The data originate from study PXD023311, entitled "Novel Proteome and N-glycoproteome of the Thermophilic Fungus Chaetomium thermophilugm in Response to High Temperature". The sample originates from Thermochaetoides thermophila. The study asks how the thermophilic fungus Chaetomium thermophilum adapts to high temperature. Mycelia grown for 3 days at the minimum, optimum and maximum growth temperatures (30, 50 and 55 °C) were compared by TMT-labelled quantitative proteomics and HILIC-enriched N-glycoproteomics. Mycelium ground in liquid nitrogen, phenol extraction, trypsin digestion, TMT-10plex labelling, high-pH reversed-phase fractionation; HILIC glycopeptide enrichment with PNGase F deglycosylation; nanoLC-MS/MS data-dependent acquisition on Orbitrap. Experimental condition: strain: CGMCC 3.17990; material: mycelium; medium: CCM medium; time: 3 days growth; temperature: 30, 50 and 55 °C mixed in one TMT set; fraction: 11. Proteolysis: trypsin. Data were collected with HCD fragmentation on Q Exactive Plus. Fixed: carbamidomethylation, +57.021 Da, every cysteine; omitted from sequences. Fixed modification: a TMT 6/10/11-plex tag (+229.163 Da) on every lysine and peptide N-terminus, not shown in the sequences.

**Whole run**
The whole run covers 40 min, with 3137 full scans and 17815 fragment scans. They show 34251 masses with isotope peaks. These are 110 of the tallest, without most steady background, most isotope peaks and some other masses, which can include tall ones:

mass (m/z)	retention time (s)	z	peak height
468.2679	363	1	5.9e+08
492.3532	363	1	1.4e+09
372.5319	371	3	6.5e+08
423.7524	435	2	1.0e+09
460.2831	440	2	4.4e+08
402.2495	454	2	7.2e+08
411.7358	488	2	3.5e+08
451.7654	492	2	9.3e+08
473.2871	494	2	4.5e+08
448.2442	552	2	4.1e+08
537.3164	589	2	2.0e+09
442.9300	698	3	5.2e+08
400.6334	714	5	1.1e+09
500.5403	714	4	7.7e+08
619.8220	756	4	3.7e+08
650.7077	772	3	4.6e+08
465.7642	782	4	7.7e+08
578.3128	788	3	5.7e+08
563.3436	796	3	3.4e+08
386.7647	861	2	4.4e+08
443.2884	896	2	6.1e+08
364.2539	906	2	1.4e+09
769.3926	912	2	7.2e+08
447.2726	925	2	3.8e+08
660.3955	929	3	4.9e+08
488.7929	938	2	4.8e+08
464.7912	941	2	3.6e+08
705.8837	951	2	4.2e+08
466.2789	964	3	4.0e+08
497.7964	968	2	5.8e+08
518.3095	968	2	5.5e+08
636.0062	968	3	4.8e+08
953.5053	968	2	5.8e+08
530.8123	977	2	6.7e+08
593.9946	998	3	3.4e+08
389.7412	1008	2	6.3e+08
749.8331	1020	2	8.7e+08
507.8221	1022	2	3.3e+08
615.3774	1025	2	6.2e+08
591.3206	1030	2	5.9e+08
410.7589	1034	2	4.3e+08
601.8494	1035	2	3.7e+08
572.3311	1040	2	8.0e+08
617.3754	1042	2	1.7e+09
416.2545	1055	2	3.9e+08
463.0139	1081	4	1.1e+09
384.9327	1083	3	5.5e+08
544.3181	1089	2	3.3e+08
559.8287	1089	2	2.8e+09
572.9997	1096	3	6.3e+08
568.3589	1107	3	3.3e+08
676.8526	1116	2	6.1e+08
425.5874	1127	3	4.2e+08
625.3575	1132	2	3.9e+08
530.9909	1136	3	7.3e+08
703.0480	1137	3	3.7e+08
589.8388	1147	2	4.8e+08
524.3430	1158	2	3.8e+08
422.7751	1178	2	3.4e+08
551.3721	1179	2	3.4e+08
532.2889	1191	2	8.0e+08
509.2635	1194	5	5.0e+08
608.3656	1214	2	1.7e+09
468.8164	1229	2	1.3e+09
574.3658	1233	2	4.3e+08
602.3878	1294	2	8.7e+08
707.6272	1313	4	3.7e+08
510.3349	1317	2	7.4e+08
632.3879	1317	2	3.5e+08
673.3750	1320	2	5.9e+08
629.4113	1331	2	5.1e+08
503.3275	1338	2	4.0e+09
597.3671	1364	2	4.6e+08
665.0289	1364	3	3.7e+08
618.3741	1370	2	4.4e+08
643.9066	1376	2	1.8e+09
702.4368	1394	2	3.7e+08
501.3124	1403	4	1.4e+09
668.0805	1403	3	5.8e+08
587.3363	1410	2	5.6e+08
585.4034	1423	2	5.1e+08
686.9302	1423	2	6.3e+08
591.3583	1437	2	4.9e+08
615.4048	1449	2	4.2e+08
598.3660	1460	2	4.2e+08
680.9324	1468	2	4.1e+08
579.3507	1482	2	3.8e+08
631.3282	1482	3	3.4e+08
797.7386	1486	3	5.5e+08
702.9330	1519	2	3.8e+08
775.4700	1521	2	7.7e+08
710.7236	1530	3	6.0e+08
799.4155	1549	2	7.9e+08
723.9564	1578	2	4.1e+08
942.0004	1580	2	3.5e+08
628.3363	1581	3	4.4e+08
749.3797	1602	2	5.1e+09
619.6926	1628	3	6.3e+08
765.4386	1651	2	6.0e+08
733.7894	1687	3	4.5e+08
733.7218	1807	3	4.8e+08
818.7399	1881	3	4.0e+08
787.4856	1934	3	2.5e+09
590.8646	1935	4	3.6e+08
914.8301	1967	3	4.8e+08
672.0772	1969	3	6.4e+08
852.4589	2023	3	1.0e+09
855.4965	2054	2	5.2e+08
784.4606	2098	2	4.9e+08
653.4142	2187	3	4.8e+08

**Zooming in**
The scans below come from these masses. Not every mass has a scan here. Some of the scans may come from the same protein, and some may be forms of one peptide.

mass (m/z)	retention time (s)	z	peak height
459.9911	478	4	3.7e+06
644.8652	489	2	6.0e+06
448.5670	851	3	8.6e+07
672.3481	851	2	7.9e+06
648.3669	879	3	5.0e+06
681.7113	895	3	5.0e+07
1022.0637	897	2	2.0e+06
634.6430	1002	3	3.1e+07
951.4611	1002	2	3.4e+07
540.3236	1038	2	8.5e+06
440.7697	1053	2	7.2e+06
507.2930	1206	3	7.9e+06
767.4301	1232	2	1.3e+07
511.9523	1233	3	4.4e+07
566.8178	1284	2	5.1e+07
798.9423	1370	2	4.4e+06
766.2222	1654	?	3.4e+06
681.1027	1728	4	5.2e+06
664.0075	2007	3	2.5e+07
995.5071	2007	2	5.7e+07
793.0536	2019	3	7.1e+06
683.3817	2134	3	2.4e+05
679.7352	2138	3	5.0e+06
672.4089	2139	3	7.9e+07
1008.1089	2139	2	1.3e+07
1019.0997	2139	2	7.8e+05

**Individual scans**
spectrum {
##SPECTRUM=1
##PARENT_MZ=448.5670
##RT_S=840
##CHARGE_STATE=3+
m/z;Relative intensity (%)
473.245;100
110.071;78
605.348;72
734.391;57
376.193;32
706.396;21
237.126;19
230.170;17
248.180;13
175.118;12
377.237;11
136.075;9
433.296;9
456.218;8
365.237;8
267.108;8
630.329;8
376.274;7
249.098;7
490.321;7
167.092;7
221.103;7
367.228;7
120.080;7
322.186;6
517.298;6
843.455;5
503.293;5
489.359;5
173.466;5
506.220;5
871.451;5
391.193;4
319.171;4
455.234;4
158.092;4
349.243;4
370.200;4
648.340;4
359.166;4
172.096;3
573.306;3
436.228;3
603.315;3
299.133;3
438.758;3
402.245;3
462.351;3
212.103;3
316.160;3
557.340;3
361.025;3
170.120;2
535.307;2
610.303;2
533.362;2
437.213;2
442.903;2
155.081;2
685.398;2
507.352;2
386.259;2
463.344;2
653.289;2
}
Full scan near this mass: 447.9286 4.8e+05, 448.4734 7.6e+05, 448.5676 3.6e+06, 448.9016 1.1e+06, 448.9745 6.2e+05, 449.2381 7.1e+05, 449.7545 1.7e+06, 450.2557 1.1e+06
Labelled peaks:
mz,ion
110.07,imm. H
120.08,imm. F
155.08,int. PG
158.09,y1-NH3
175.12,y1
212.10,int. PGG
230.17,intact tag
237.13,y5^2
249.10,int. EH-H2O
267.11,int. EH
299.13,int. PGGS
319.17,y3
349.24,a1
359.17,y4-NH3
376.19,y4
377.24,b1
436.23,b5^2
455.23,y5-H2O
456.22,y5-NH3
473.25,y5
490.32,b2
605.35,b3
610.30,y6
706.40,a4
734.39,b4
843.46,a5
871.45,b5
Plausible peptides:
1. FLDEHPGGSR | firm

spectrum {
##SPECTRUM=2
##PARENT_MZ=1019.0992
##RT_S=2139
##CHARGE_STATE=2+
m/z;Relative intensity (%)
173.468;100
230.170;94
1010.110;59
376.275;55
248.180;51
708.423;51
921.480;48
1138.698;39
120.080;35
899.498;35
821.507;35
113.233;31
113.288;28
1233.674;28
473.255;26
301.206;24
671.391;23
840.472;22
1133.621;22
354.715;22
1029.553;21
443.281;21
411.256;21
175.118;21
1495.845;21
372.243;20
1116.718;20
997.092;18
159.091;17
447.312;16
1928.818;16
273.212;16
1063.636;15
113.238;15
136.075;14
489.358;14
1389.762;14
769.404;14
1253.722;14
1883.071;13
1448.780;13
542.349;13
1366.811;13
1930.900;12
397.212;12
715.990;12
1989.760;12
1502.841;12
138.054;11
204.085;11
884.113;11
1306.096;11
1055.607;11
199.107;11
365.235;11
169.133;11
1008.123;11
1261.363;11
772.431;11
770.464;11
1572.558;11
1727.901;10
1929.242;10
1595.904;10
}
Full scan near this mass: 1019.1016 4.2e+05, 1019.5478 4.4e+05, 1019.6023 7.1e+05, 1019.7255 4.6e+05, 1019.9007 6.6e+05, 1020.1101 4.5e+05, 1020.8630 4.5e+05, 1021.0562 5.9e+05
Labelled peaks:
mz,ion
230.17,intact tag
273.21,a1
301.21,b1
372.24,b2
376.28,y1
443.28,b3
542.35,b4
671.39,b5
921.48,b7
1116.72,y9
1253.72,y10
1366.81,y11
1495.85,y12
Plausible peptides:
1. AAAVELDALAISALTK, carrying a sodium ion in place of a proton (+21.982 Da) at an undetermined site | good

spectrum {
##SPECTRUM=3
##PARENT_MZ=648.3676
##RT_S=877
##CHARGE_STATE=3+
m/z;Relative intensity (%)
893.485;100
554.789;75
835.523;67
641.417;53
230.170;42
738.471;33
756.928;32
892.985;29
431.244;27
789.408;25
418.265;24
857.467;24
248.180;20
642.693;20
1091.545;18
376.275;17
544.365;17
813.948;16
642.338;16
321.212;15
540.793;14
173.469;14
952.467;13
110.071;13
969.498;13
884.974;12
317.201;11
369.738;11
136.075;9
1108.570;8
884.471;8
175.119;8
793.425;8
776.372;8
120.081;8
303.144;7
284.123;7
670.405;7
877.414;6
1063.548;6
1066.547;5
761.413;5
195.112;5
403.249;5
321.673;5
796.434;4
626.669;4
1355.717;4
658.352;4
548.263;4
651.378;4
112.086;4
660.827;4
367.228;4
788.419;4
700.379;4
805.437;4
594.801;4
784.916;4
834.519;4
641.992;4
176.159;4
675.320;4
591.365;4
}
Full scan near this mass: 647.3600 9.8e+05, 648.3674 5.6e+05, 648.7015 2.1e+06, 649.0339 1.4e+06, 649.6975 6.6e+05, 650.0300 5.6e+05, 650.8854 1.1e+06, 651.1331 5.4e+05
Labelled peaks:
mz,ion
112.09,imm. R-NH3
120.08,imm. F
136.08,imm. Y
195.11,int. PP
230.17,intact tag
317.20,b1
321.21,y4^2
369.74,y5^2
376.28,y1
403.25,a2
418.27,y6^2
431.24,b2
544.37,y3
554.79,b7^2
594.80,b8-NH3^2
641.42,y4
642.34,b4
642.69,precursor-NH3^3
651.38,y9^2
738.47,y5
756.93,y11^2
761.41,a5
789.41,b5
805.44,y12-NH3^2
813.95,y12^2
835.52,y6
952.47,b6
1091.55,b7-NH3
1108.57,b7
Plausible peptides:
1. SNPNFYRPPPPAK | firm

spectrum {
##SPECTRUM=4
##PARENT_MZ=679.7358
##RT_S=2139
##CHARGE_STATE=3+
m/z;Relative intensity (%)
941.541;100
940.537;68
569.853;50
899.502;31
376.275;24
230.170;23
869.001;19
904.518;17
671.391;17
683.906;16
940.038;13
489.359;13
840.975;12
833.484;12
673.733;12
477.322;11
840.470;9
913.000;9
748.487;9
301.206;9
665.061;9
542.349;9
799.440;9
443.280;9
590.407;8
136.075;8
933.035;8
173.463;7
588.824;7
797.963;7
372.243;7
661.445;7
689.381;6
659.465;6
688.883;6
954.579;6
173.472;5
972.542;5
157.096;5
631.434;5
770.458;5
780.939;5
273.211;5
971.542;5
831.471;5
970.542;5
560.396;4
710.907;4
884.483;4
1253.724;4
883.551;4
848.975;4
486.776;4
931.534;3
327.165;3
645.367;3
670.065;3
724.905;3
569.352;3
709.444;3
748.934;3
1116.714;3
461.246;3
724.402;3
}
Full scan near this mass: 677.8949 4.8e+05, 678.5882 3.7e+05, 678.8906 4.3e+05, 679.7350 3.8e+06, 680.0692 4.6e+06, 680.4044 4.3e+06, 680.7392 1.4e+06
The same neutral mass and time as scan 2, whose b2, b3, b4, b5, y9 and y10 are here too. So this is probably the same peptide, though this scan can't settle it alone.
Labelled peaks: no assignments
Plausible peptides: none found

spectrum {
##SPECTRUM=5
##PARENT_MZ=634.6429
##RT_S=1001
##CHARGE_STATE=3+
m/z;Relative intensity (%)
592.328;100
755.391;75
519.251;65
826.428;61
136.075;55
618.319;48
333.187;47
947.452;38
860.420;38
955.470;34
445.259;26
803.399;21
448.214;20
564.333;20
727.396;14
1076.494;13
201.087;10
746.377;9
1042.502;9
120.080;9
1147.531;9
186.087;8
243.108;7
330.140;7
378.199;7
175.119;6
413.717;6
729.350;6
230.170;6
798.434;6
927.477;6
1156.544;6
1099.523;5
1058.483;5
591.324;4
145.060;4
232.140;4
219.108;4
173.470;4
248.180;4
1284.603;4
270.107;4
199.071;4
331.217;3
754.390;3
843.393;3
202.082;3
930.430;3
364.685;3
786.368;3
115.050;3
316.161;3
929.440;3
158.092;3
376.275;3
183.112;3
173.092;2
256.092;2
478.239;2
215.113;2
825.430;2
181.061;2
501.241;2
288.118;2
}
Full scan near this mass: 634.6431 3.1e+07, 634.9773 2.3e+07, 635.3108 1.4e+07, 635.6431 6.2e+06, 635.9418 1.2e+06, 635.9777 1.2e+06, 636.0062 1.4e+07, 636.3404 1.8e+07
Labelled peaks:
mz,ion
115.05,int. GG
120.08,imm. F
136.08,imm. Y
145.06,int. SG
158.09,y1-NH3
173.09,int. AE-CO
175.12,y1
186.09,int. GQ
201.09,int. AE
202.08,int. SGG
215.11,y2-NH3
230.17,intact tag
232.14,y2
243.11,int. GGQ
270.11,int. AES-H2O
288.12,int. AES
316.16,y3-NH3
330.14,int. SGGQ
331.22,b1
333.19,y3
364.69,y7-H2O^2
445.26,b2
448.21,y4
501.24,y5-H2O
519.25,y5
564.33,a3
592.33,b3
618.32,y6
727.40,a4
746.38,y7
755.39,b4
798.43,a5
803.40,y8
826.43,b5
843.39,y9-NH3
860.42,y9
927.48,a6
929.44,y10-H2O
930.43,y10-NH3
947.45,y10
955.47,b6
1042.50,b7
1058.48,y11-H2O
1076.49,y11
1099.52,b8
1147.53,y12
1156.54,b9
1284.60,b10
Plausible peptides:
1. TNFYAESGGQVADTGR | firm

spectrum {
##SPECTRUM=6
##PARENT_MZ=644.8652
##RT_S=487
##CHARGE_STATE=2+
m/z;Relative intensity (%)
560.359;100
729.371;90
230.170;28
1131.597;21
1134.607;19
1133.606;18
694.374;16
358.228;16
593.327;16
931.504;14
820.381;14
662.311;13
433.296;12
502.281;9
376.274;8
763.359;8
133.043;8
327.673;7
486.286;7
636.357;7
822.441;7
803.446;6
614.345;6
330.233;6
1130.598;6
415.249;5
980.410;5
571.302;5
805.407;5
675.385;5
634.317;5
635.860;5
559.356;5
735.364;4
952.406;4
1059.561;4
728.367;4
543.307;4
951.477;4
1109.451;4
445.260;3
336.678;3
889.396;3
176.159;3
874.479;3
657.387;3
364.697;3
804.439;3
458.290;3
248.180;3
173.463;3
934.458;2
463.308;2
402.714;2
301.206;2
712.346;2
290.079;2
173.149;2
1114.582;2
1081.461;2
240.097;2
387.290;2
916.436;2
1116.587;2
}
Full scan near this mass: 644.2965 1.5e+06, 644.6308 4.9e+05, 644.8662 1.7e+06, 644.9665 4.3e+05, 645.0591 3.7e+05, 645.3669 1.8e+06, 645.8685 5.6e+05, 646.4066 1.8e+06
Labelled peaks:
mz,ion
230.17,intact tag
330.23,a1
358.23,b1
376.27,y1
415.25,b2
458.29,a3
463.31,y2
486.29,b3
543.31,b4
560.36,y3
614.35,b5
635.86,precursor-H2O^2
636.36,precursor-NH3^2
675.39,y4
712.35,b6-NH3
729.37,b6
803.45,y6
874.48,y7
931.50,y8
Plausible peptides:
1. QGAGADPSK | firm

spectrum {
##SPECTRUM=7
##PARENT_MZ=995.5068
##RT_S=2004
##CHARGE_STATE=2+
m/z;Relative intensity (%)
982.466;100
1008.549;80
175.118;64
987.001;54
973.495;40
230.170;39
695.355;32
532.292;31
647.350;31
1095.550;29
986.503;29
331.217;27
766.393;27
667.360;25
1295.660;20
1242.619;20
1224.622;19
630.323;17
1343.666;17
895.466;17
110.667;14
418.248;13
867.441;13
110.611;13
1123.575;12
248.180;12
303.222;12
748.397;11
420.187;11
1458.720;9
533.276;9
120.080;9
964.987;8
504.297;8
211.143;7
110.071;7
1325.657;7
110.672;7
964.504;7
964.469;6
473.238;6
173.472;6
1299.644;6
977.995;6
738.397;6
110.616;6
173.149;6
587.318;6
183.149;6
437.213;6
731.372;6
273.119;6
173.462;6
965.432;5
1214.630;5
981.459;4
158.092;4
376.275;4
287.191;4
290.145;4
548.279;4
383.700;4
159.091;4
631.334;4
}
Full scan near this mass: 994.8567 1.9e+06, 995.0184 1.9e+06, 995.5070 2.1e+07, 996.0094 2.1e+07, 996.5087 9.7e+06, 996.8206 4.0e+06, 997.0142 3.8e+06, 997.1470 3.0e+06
Labelled peaks:
mz,ion
120.08,imm. F
158.09,y1-NH3
175.12,y1
183.15,int. PL-CO
211.14,int. PL
230.17,intact tag
273.12,y2-NH3
290.15,y2
303.22,a1
331.22,b1
418.25,b2
420.19,y3-NH3
437.21,y3
473.24,int. PLFD
504.30,a3
532.29,b3
533.28,y4-NH3
630.32,y5-NH3
647.35,y5
667.36,a4
695.36,b4
731.37,y6-NH3
738.40,a5
748.40,y6
766.39,b5
867.44,b6
895.47,y7
965.43,b7-NH3
982.47,b7
986.50,precursor-H2O^2
987.00,precursor-NH3^2
1008.55,y8
1095.55,b8
1123.58,y9
1214.63,a9
1224.62,y10
1242.62,b9
1295.66,y11
1325.66,b10-H2O
1343.67,b10
1458.72,y12
Plausible peptides:
1. TSNYATDIFTPLFDR | firm

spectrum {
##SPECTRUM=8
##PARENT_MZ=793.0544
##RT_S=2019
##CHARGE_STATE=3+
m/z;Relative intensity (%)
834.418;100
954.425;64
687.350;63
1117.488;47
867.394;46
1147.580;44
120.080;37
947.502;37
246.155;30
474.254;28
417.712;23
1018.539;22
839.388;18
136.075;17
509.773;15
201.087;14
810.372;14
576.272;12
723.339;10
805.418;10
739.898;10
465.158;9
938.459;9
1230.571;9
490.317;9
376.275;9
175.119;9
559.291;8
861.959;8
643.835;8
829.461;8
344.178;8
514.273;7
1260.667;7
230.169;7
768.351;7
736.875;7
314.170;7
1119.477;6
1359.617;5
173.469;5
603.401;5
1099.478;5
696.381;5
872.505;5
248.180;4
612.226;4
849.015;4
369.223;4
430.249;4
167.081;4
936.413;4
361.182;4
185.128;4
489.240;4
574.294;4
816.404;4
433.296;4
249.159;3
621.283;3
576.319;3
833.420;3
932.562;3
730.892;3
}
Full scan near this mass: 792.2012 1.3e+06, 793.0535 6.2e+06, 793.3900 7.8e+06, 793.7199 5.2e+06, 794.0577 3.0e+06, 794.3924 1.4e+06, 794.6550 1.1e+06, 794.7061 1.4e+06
Labelled peaks:
mz,ion
120.08,imm. F
136.08,imm. Y
175.12,y1
185.13,int. LA
201.09,int. AE
230.17,intact tag
246.16,y2
314.17,int. LAE
361.18,y3
430.25,b2
489.24,y4
559.29,b3
576.27,y5
687.35,b4
723.34,y6
810.37,y7
816.40,b5-H2O
834.42,b5
867.39,y8
936.41,y9-H2O
947.50,b6
954.43,y9
1018.54,b7
1099.48,y10-H2O
1117.49,y10
1147.58,b8
1230.57,y11
1260.67,b9
1359.62,y12
Plausible peptides:
1. AEEQFLAELYSGSFSQDAR | firm

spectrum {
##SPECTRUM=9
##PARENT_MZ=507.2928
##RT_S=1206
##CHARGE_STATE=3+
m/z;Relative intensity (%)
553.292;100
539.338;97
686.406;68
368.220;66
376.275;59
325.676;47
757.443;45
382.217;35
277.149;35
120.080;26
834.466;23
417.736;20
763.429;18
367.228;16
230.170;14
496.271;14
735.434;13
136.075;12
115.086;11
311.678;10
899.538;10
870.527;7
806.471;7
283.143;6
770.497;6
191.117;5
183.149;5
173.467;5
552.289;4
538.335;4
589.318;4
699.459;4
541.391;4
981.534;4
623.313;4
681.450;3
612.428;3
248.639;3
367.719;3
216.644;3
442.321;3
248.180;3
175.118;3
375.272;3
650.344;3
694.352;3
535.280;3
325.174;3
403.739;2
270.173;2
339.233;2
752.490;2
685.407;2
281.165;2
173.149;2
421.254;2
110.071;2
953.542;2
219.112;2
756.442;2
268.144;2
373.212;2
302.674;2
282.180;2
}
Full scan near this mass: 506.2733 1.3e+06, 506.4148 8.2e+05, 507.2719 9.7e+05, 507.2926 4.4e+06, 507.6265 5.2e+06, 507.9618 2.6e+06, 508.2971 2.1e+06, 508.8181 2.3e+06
Labelled peaks:
mz,ion
110.07,imm. H
120.08,imm. F
136.08,imm. Y
191.12,int. AF-CO
219.11,int. AF
230.17,intact tag
248.64,b2^2
268.14,b3-H2O^2
270.17,y2^2
277.15,b3^2
282.18,int. PLA
325.68,b4^2
339.23,a1
367.23,b1
373.21,b5-H2O^2
376.28,y1
382.22,b5^2
417.74,b6^2
496.27,b2
535.28,b3-H2O
539.34,y2
553.29,b3
650.34,b4
686.41,y3
735.43,a5
757.44,y4
763.43,b5
806.47,a6
834.47,b6
870.53,y5
953.54,a7
981.53,b7
Plausible peptides:
1. HEGPLAFYK | firm

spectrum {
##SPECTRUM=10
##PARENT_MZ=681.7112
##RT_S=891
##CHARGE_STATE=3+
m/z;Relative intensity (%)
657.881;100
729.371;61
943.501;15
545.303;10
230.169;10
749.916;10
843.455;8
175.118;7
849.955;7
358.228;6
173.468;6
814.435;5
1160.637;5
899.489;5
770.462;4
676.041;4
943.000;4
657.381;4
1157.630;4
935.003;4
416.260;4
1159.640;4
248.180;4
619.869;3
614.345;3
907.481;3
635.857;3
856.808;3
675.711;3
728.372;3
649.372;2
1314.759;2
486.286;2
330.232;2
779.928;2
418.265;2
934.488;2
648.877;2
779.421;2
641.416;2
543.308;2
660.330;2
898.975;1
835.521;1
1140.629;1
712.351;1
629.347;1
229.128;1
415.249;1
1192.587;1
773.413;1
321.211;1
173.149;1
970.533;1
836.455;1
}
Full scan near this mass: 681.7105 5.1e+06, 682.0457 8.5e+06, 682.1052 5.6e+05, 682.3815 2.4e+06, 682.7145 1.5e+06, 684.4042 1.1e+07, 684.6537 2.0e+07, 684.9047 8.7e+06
Compared with scan 6, this peptide measures about 754.40 Da heavier. Shared peaks include that scan's b1, b2, b3, b4, b5 and b6. Moved by the same mass: scan 6's y3 to 1314.76 (y10 here).
Labelled peaks:
mz,ion
175.12,y1
229.13,y2-NH3
230.17,intact tag
330.23,a1
358.23,b1
415.25,b2
416.26,y4
486.29,b3
543.31,b4
545.30,y5
614.35,b5
635.86,b9^2
648.88,y10-H2O^2
649.37,y10-NH3^2
657.88,y10^2
660.33,y6
675.71,precursor-H2O^3
676.04,precursor-NH3^3
712.35,b6-NH3
729.37,b6
749.92,b11^2
770.46,int. PSKLD
773.41,y7
779.42,y13^2
779.93,y13^2 iso1
814.44,b12^2
843.46,y15^2
849.96,b13^2
899.49,b14^2
935.00,b15^2
1314.76,y10
Plausible peptides:
1. QGAGADPSKLDEAVAR | firm

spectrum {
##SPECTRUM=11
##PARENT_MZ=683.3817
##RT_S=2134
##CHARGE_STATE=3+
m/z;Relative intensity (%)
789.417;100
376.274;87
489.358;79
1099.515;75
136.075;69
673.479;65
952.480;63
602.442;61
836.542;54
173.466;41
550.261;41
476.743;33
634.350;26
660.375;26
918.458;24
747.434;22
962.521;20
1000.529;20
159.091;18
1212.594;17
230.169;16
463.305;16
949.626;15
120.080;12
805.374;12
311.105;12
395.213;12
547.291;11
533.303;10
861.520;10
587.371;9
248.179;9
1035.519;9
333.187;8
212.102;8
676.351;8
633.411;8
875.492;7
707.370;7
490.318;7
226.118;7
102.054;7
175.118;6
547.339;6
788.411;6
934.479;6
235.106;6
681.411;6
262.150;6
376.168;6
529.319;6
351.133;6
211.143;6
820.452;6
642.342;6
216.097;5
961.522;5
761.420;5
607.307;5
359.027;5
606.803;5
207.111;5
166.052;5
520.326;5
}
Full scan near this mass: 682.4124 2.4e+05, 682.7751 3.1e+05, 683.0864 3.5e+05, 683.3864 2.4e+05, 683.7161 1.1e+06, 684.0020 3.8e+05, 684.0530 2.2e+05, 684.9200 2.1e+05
Labelled peaks:
mz,ion
102.05,imm. E
136.08,imm. Y
207.11,int. YA-CO
230.17,intact tag
235.11,int. YA
311.11,int. YM[Oxidation]
376.27,y1
489.36,y2
547.29,b3
602.44,y3
660.38,b4
673.48,y4
761.42,a5
789.42,b5
836.54,y5
949.63,y6
952.48,b6
1035.52,b7-CH4SO
1099.52,b7
1212.59,b8
Plausible peptides:
1. DTTLEYM[Oxidation]IYALLK | firm

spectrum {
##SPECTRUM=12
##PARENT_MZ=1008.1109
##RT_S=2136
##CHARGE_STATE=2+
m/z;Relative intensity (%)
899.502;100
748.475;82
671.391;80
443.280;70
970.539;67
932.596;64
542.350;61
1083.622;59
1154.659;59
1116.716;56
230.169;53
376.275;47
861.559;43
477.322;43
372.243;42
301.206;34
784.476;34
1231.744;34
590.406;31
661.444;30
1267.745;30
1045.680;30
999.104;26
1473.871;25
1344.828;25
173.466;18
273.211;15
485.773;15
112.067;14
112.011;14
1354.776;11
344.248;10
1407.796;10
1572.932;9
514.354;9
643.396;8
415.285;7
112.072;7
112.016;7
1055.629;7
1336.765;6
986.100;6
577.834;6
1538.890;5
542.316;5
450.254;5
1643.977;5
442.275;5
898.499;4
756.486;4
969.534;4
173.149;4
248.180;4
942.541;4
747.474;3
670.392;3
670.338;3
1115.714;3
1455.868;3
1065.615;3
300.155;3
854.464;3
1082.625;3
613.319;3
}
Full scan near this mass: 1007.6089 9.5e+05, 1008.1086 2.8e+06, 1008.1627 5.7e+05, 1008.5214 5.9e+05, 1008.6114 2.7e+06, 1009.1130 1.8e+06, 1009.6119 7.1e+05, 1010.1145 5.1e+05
Compared with scan 2, the neutral mass is about 21.98 Da lighter. Recurring here: scan 2's b1, b2, b3, b4, b5, y1 and y9. Shifted by that mass: that scan's b7 to 899.50, y10 to 1231.74, y11 to 1344.83, y12 to 1473.87.
Labelled peaks:
mz,ion
230.17,intact tag
273.21,a1
300.16,int. AVE
301.21,b1
344.25,a2
372.24,b2
376.28,y1
415.29,a3
443.28,b3
477.32,y2
514.35,a4
542.35,b4
590.41,y3
643.40,a5
661.44,y4
671.39,b5
748.48,y5
756.49,a6
784.48,b6
861.56,y6
899.50,b7
932.60,y7
942.54,a8
970.54,b8
999.10,precursor-H2O^2
1045.68,y8
1055.63,a9
1065.62,b9-H2O
1083.62,b9
1116.72,y9
1154.66,b10
1231.74,y10
1267.75,b11
1336.77,b12-H2O
1344.83,y11
1354.78,b12
1407.80,b13-H2O
1455.87,y12-H2O
1473.87,y12
1538.89,b14
1572.93,y13
1643.98,y14
Plausible peptides:
1. AAAVELDALAISALTK | firm

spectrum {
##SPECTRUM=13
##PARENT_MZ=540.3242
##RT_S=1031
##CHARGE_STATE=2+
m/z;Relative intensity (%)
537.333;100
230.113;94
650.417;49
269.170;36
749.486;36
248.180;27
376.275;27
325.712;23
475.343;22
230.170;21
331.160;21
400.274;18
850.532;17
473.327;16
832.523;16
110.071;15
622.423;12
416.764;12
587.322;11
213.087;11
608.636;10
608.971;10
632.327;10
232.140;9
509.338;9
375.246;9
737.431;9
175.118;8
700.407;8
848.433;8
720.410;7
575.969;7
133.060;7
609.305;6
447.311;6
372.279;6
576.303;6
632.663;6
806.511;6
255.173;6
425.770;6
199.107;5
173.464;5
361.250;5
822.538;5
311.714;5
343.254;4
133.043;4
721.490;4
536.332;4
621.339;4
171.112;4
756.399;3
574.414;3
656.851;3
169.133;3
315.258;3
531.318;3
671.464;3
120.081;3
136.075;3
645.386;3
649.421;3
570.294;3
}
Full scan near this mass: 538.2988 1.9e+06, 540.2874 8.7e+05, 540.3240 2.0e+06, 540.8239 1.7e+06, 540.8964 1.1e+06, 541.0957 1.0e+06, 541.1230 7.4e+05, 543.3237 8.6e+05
Labelled peaks:
mz,ion
110.07,imm. H
133.06,y1
171.11,int. TP-CO
199.11,int. TP
213.09,y2-NH3
230.11,y2
230.17,intact tag
325.71,b4^2
331.16,y3
372.28,a2
375.25,b5^2
400.27,b2
416.76,b6-H2O^2
425.77,b6^2
509.34,a3
531.32,precursor-H2O^2
537.33,b3
622.42,a4
650.42,b4
721.49,a5
749.49,b5
822.54,a6
832.52,b6-H2O
850.53,b6
Plausible peptides:
1. GIHIVTPN | firm

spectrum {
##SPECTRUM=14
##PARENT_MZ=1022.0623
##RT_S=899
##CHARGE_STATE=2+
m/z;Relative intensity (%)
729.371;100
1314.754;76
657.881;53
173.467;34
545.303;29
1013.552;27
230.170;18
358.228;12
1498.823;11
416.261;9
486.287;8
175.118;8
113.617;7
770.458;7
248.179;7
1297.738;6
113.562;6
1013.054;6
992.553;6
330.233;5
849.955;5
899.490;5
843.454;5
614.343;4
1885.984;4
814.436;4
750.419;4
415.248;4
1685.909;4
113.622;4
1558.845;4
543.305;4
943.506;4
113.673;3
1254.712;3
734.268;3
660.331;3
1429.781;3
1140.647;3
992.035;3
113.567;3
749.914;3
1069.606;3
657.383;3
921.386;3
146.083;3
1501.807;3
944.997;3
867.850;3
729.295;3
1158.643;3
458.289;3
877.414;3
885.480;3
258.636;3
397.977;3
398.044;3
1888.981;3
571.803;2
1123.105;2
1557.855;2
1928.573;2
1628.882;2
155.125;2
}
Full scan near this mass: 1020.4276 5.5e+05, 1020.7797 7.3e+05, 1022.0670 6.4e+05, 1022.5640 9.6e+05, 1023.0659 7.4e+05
The same neutral mass as scan 10, at another charge and at about the same time. The peaks in common include that scan's b14^2, y1, y4, y5, y6, y10, y10^2 and y15^2.
Labelled peaks:
mz,ion
175.12,y1
230.17,intact tag
330.23,a1
358.23,b1
415.25,b2
416.26,y4
458.29,a3
486.29,b3
543.31,b4
545.30,y5
614.34,b5
657.88,y10^2
660.33,y6
729.37,b6
749.91,b11^2
750.42,b11^2 iso1
770.46,int. PSKLD
814.44,b12^2
843.45,y15^2
849.96,b13^2
899.49,b14^2
1013.05,precursor-H2O^2
1013.55,precursor-NH3^2
1297.74,y10-NH3
1314.75,y10
1429.78,y11
1498.82,b11
1628.88,y14
1685.91,y15
Plausible peptides:
1. QGAGADPSKLDEAVAR | firm

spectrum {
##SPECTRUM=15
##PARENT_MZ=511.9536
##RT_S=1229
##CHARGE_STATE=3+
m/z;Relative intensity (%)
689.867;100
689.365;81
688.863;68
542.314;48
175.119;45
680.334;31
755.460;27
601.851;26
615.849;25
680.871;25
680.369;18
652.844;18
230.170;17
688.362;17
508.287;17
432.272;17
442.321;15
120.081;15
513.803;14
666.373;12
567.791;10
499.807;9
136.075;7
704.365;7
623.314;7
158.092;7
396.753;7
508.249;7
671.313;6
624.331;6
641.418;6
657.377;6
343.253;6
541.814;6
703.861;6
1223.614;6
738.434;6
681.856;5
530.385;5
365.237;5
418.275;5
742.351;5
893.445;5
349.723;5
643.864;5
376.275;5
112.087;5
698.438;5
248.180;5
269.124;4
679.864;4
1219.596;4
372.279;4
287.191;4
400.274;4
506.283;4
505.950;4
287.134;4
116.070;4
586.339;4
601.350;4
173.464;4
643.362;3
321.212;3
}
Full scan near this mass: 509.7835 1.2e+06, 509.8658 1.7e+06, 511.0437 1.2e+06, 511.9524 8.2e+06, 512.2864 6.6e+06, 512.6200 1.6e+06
Labelled peaks:
mz,ion
112.09,imm. R-NH3
136.08,imm. Y
158.09,y1-NH3
175.12,y1
230.17,intact tag
343.25,b1
442.32,b2
505.95,precursor-H2O^3
506.28,precursor-NH3^3
508.29,y4
623.31,y5
641.42,b4
680.33,y6
698.44,b5
738.43,b6-NH3
755.46,b6
893.45,y9
Plausible peptides:
1. LVAQGGVGN[Deamidated]GLYR | good

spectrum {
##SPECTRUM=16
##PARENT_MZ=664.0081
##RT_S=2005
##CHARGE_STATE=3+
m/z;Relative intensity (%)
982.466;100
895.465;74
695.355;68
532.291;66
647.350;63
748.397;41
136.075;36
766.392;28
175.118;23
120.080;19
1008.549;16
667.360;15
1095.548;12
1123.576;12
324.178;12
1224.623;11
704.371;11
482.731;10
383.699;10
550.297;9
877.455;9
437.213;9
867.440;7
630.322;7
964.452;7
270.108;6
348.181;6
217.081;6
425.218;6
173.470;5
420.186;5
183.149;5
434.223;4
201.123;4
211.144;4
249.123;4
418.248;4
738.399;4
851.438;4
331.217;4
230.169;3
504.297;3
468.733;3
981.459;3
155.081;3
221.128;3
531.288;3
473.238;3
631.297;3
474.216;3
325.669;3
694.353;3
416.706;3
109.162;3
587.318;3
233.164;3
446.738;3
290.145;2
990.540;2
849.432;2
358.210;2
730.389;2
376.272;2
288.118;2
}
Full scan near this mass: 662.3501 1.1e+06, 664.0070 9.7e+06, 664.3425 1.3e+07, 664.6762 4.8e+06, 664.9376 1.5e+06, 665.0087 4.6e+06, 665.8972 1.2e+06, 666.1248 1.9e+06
Same neutral mass as scan 7, at another charge and at about the same time. Shared peaks include scan 7's y2, y3, y5, y6, y7, y8, y9 and y10.
Labelled peaks:
mz,ion
120.08,imm. F
136.08,imm. Y
175.12,y1
183.15,int. PL-CO
211.14,int. PL
217.08,int. TD
221.13,int. FT-CO
230.17,intact tag
249.12,int. FT
270.11,int. ATD-H2O
288.12,int. ATD
290.15,y2
324.18,y5^2
331.22,b1
358.21,int. PLF
418.25,b2
420.19,y3-NH3
437.21,y3
473.24,int. PLFD
504.30,a3
532.29,b3
550.30,y4
630.32,y5-NH3
647.35,y5
667.36,a4
695.36,b4
730.39,y6-H2O
738.40,a5
748.40,y6
766.39,b5
849.43,b6-H2O
867.44,b6
877.46,y7-H2O
895.47,y7
964.45,b7-H2O
982.47,b7
990.54,y8-H2O
1008.55,y8
1095.55,b8
1123.58,y9
1224.62,y10
Plausible peptides:
1. TSNYATDIFTPLFDR | firm

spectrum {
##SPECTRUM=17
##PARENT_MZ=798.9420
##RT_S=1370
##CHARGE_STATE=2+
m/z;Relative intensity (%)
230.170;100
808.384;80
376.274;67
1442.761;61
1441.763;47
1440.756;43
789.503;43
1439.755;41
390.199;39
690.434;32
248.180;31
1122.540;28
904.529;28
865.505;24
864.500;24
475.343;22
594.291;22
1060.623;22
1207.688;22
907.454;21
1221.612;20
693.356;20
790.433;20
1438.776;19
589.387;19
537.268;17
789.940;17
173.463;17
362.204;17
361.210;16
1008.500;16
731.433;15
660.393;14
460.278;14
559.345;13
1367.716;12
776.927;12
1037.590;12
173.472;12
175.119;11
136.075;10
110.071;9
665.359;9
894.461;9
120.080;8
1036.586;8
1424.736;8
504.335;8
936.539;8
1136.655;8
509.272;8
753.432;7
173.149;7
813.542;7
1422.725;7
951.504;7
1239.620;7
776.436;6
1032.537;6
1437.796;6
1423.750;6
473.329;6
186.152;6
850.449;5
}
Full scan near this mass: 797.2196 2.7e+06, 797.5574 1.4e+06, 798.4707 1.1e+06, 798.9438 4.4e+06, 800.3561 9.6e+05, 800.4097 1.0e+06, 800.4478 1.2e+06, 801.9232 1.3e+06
Labelled peaks:
mz,ion
120.08,imm. F
230.17,intact tag
362.20,a1
376.27,y1
390.20,b1
475.34,y2
509.27,a2
537.27,b2
589.39,y3
594.29,b3
665.36,a4
690.43,y4
693.36,b4
789.50,y5
789.94,precursor-H2O^2
790.43,precursor-NH3^2
808.38,b5
904.53,y6
907.45,b6
1008.50,b7
1060.62,y8
1122.54,b8
1207.69,y9
1221.61,b9
Plausible peptides:
1. CFGVDVTNVK | firm
Probable co-eluting peptide: MVVTAPEYVK [z=2] - b2 460.28, b3 559.35, b4 660.39, b5 731.43, y5 864.50, y7 1036.59

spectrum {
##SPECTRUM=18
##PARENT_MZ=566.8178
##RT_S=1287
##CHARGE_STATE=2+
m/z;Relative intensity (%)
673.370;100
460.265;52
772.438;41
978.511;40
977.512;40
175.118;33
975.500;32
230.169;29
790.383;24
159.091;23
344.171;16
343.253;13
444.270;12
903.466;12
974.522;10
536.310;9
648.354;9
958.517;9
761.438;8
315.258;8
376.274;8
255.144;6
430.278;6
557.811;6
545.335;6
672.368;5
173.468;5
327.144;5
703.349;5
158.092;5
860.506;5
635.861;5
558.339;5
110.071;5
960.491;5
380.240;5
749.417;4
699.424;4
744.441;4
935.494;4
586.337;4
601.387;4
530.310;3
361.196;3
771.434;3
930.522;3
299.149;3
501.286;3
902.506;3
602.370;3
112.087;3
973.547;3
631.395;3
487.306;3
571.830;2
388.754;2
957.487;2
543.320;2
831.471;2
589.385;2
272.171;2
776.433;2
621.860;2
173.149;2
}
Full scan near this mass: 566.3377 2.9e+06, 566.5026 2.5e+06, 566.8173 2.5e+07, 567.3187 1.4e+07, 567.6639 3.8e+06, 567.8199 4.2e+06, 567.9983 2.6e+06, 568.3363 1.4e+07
Labelled peaks:
mz,ion
112.09,imm. R-NH3
158.09,y1-NH3
159.09,imm. W
175.12,y1
230.17,intact tag
315.26,a1
343.25,b1
344.17,y2-NH3
361.20,y2
460.27,y3
487.31,b3
557.81,precursor-H2O^2
558.34,b4
673.37,b5
703.35,y6
744.44,a6
772.44,b6
790.38,y7
930.52,a7
958.52,b7
Plausible peptides:
1. LSGADVWR | firm

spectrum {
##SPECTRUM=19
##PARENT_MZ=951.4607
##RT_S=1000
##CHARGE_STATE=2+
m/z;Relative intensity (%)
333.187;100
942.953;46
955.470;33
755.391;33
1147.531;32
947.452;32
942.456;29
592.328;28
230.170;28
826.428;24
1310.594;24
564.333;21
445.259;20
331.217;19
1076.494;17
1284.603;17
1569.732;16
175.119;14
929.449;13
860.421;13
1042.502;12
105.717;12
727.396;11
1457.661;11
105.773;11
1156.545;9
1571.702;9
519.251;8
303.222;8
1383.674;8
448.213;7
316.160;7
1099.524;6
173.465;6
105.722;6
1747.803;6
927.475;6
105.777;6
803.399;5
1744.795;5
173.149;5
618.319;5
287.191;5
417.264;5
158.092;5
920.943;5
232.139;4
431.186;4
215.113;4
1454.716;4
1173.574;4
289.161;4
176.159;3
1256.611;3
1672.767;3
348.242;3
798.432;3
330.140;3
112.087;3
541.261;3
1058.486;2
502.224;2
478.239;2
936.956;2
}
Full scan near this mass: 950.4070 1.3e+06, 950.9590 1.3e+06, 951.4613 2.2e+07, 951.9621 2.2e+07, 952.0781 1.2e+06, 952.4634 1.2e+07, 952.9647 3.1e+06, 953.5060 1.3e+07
Same neutral mass as scan 5, in a different charge state and at about the same time. Recurring here: scan 5's y4, y5, y6, y8, y9, y10, y11 and y12.
Labelled peaks:
mz,ion
112.09,imm. R-NH3
158.09,y1-NH3
175.12,y1
215.11,y2-NH3
230.17,intact tag
232.14,y2
303.22,a1
316.16,y3-NH3
330.14,int. SGGQ
331.22,b1
333.19,y3
417.26,a2
431.19,y4-NH3
445.26,b2
448.21,y4
502.22,y5-NH3
519.25,y5
564.33,a3
592.33,b3
618.32,y6
727.40,a4
755.39,b4
798.43,a5
803.40,y8
826.43,b5
860.42,y9
927.48,a6
929.45,y10-H2O
942.46,precursor-H2O^2
942.95,precursor-NH3^2
947.45,y10
955.47,b6
1042.50,b7
1058.49,y11-H2O
1076.49,y11
1099.52,b8
1147.53,y12
1156.55,b9
1256.61,a10
1284.60,b10
1310.59,y13
1383.67,b11
1454.72,b12
1457.66,y14
1569.73,b13
1571.70,y15
Plausible peptides:
1. TNFYAESGGQVADTGR | firm

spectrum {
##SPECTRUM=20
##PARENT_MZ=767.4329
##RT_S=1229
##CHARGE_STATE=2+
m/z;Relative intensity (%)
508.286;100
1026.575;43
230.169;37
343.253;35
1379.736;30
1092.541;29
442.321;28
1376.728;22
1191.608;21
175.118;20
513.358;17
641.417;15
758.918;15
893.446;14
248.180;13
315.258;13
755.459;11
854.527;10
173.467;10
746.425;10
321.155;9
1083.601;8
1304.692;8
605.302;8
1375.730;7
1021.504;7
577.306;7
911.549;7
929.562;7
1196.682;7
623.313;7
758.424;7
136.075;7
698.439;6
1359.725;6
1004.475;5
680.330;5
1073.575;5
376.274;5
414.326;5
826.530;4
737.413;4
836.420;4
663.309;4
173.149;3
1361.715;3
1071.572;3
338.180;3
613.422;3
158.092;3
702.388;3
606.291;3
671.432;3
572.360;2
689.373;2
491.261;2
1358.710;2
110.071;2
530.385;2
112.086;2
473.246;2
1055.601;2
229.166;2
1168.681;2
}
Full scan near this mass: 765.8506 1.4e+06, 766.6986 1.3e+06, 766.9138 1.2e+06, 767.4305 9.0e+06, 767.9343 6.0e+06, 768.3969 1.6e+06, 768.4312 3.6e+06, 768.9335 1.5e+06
Same neutral mass as scan 15, at another charge and at about the same time. The peaks in common include scan 15's b4, b5, b6, y1, y4, y5, y6 and y9.
Labelled peaks:
mz,ion
112.09,imm. R-NH3
136.08,imm. Y
158.09,y1-NH3
175.12,y1
230.17,intact tag
315.26,a1
321.16,y2-NH3
338.18,y2
343.25,b1
414.33,a2
442.32,b2
491.26,y4-NH3
508.29,y4
513.36,b3
606.29,y5-NH3
613.42,a4
623.31,y5
641.42,b4
663.31,y6-NH3
680.33,y6
698.44,b5
755.46,b6
758.42,precursor-H2O^2
758.92,precursor-NH3^2
826.53,a7
836.42,y8
854.53,b7
893.45,y9
911.55,b8
1004.48,y10-NH3
1021.50,y10
1026.58,b9
1055.60,a10
1083.60,b10
1092.54,y11
1168.68,a11
1191.61,y12
1196.68,b11
Plausible peptides:
1. LVAQGGVGN[Deamidated]GLYR | firm

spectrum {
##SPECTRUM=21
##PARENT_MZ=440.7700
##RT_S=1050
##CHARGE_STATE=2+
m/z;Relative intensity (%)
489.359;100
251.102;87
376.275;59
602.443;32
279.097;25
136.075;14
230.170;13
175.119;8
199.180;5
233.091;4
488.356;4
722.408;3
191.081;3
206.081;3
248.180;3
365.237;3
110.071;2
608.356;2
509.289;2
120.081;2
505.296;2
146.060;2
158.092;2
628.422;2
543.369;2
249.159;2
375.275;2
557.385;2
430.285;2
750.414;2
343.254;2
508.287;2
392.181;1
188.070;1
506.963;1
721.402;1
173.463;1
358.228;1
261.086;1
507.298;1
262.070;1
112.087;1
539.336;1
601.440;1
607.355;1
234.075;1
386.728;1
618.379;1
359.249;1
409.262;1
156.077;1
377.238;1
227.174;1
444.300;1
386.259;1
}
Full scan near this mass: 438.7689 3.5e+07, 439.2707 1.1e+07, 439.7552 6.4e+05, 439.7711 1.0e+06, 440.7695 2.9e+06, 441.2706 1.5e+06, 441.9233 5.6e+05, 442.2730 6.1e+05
Labelled peaks: no assignments
Plausible peptides: no peptide assigned

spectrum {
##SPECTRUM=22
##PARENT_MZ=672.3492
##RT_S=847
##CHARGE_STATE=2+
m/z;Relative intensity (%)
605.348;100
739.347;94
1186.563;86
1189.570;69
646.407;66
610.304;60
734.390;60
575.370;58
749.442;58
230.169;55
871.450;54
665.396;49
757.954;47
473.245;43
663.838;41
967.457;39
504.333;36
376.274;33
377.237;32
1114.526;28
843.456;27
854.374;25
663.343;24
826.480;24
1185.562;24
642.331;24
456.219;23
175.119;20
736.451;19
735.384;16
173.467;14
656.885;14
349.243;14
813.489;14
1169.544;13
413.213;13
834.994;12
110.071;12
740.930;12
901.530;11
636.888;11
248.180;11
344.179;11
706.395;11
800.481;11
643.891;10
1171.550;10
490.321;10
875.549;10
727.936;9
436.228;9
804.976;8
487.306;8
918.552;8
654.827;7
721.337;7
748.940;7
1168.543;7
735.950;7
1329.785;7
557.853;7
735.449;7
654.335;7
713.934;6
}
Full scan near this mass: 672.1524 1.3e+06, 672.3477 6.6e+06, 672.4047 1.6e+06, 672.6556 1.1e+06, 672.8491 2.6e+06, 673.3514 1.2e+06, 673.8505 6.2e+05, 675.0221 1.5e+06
Same neutral mass as scan 1, in a different charge state and at about the same time. Recurring here: that scan's b2, b3, b4, b5, b5^2, y1, y5 and y6.
Labelled peaks:
mz,ion
110.07,imm. H
175.12,y1
230.17,intact tag
349.24,a1
377.24,b1
436.23,b5^2
456.22,y5-NH3
473.25,y5
490.32,b2
605.35,b3
610.30,y6
663.34,precursor-H2O^2
663.84,precursor-NH3^2
706.40,a4
721.34,y7-H2O
734.39,b4
739.35,y7
843.46,a5
854.37,y8
871.45,b5
967.46,y9
Plausible peptides:
1. FLDEHPGGSR | firm

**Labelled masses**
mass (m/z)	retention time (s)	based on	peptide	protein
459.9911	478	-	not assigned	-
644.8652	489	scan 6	QGAGADPSK	ALA1
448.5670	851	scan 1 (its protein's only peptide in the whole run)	FLDEHPGGSR	Putative cytochrome b5 protein (G0SDH6) (rests on one peptide)
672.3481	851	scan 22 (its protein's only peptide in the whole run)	FLDEHPGGSR	Putative cytochrome b5 protein (G0SDH6) (rests on one peptide)
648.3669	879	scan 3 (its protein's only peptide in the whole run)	SNPNFYRPPPPAK	Cyclin dependent-like protein (G0RZD3) (rests on one peptide)
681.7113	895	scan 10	QGAGADPSKLDEAVAR	ALA1
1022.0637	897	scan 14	QGAGADPSKLDEAVAR	ALA1
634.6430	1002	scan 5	TNFYAESGGQVADTGR	ALA1
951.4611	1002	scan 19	TNFYAESGGQVADTGR	ALA1
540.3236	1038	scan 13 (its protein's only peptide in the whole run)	GIHIVTPN	Homoserine dehydrogenase (G0S8X8) (rests on one peptide)
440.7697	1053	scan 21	not assigned	-
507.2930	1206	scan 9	HEGPLAFYK	Carrier protein (Ymc1)-like protein (G0S278)
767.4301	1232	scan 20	LVAQGGVGN[Deamidated]GLYR	Carrier protein (Ymc1)-like protein (G0S278)
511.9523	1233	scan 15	LVAQGGVGN[Deamidated]GLYR	Carrier protein (Ymc1)-like protein (G0S278)
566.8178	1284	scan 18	LSGADVWR	ALA1
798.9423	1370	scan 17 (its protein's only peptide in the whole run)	CFGVDVTNVK	Sulfite reductase [NADPH] flavoprotein component-like protein (G0S8T8) (rests on one peptide)
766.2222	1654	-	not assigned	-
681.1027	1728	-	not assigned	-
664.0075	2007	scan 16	TSNYATDIFTPLFDR	ALA1
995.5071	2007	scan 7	TSNYATDIFTPLFDR	ALA1
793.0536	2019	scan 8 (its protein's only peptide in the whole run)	AEEQFLAELYSGSFSQDAR	Transcription initiation factor TFIID subunit 4 (G0RYH5) (rests on one peptide)
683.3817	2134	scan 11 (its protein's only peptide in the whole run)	DTTLEYM[Oxidation]IYALLK	3-ketoacyl-CoA thiolase-like protein (G0SG18) (rests on one peptide)
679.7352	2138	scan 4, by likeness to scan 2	AAAVELDALAISALTK and a sodium ion in place of a proton (+21.982 Da), position not fixed by the fragments	ALA1
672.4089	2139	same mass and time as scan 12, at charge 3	AAAVELDALAISALTK	ALA1
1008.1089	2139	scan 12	AAAVELDALAISALTK	ALA1
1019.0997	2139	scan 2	AAAVELDALAISALTK plus a sodium ion in place of a proton (+21.982 Da), site not determined	ALA1

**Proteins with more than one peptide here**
- Scans 2, 5, 6, 7, 10, 12, 14, 16, 18 and 19: 6 peptides of Alanine--tRNA ligase (ALA1, G0SF58, Chaetomium thermophilum). These scans cover residues 402-416, 556-563, 676-691, 933-948 and 1076-1091 of its 1105 residues.
- Scans 9, 15 and 20: 2 peptides of Carrier protein (Ymc1)-like protein (CTHT_0016270, G0S278, Chaetomium thermophilum). These scans cover residues 61-69 and 160-172 of its 300 residues.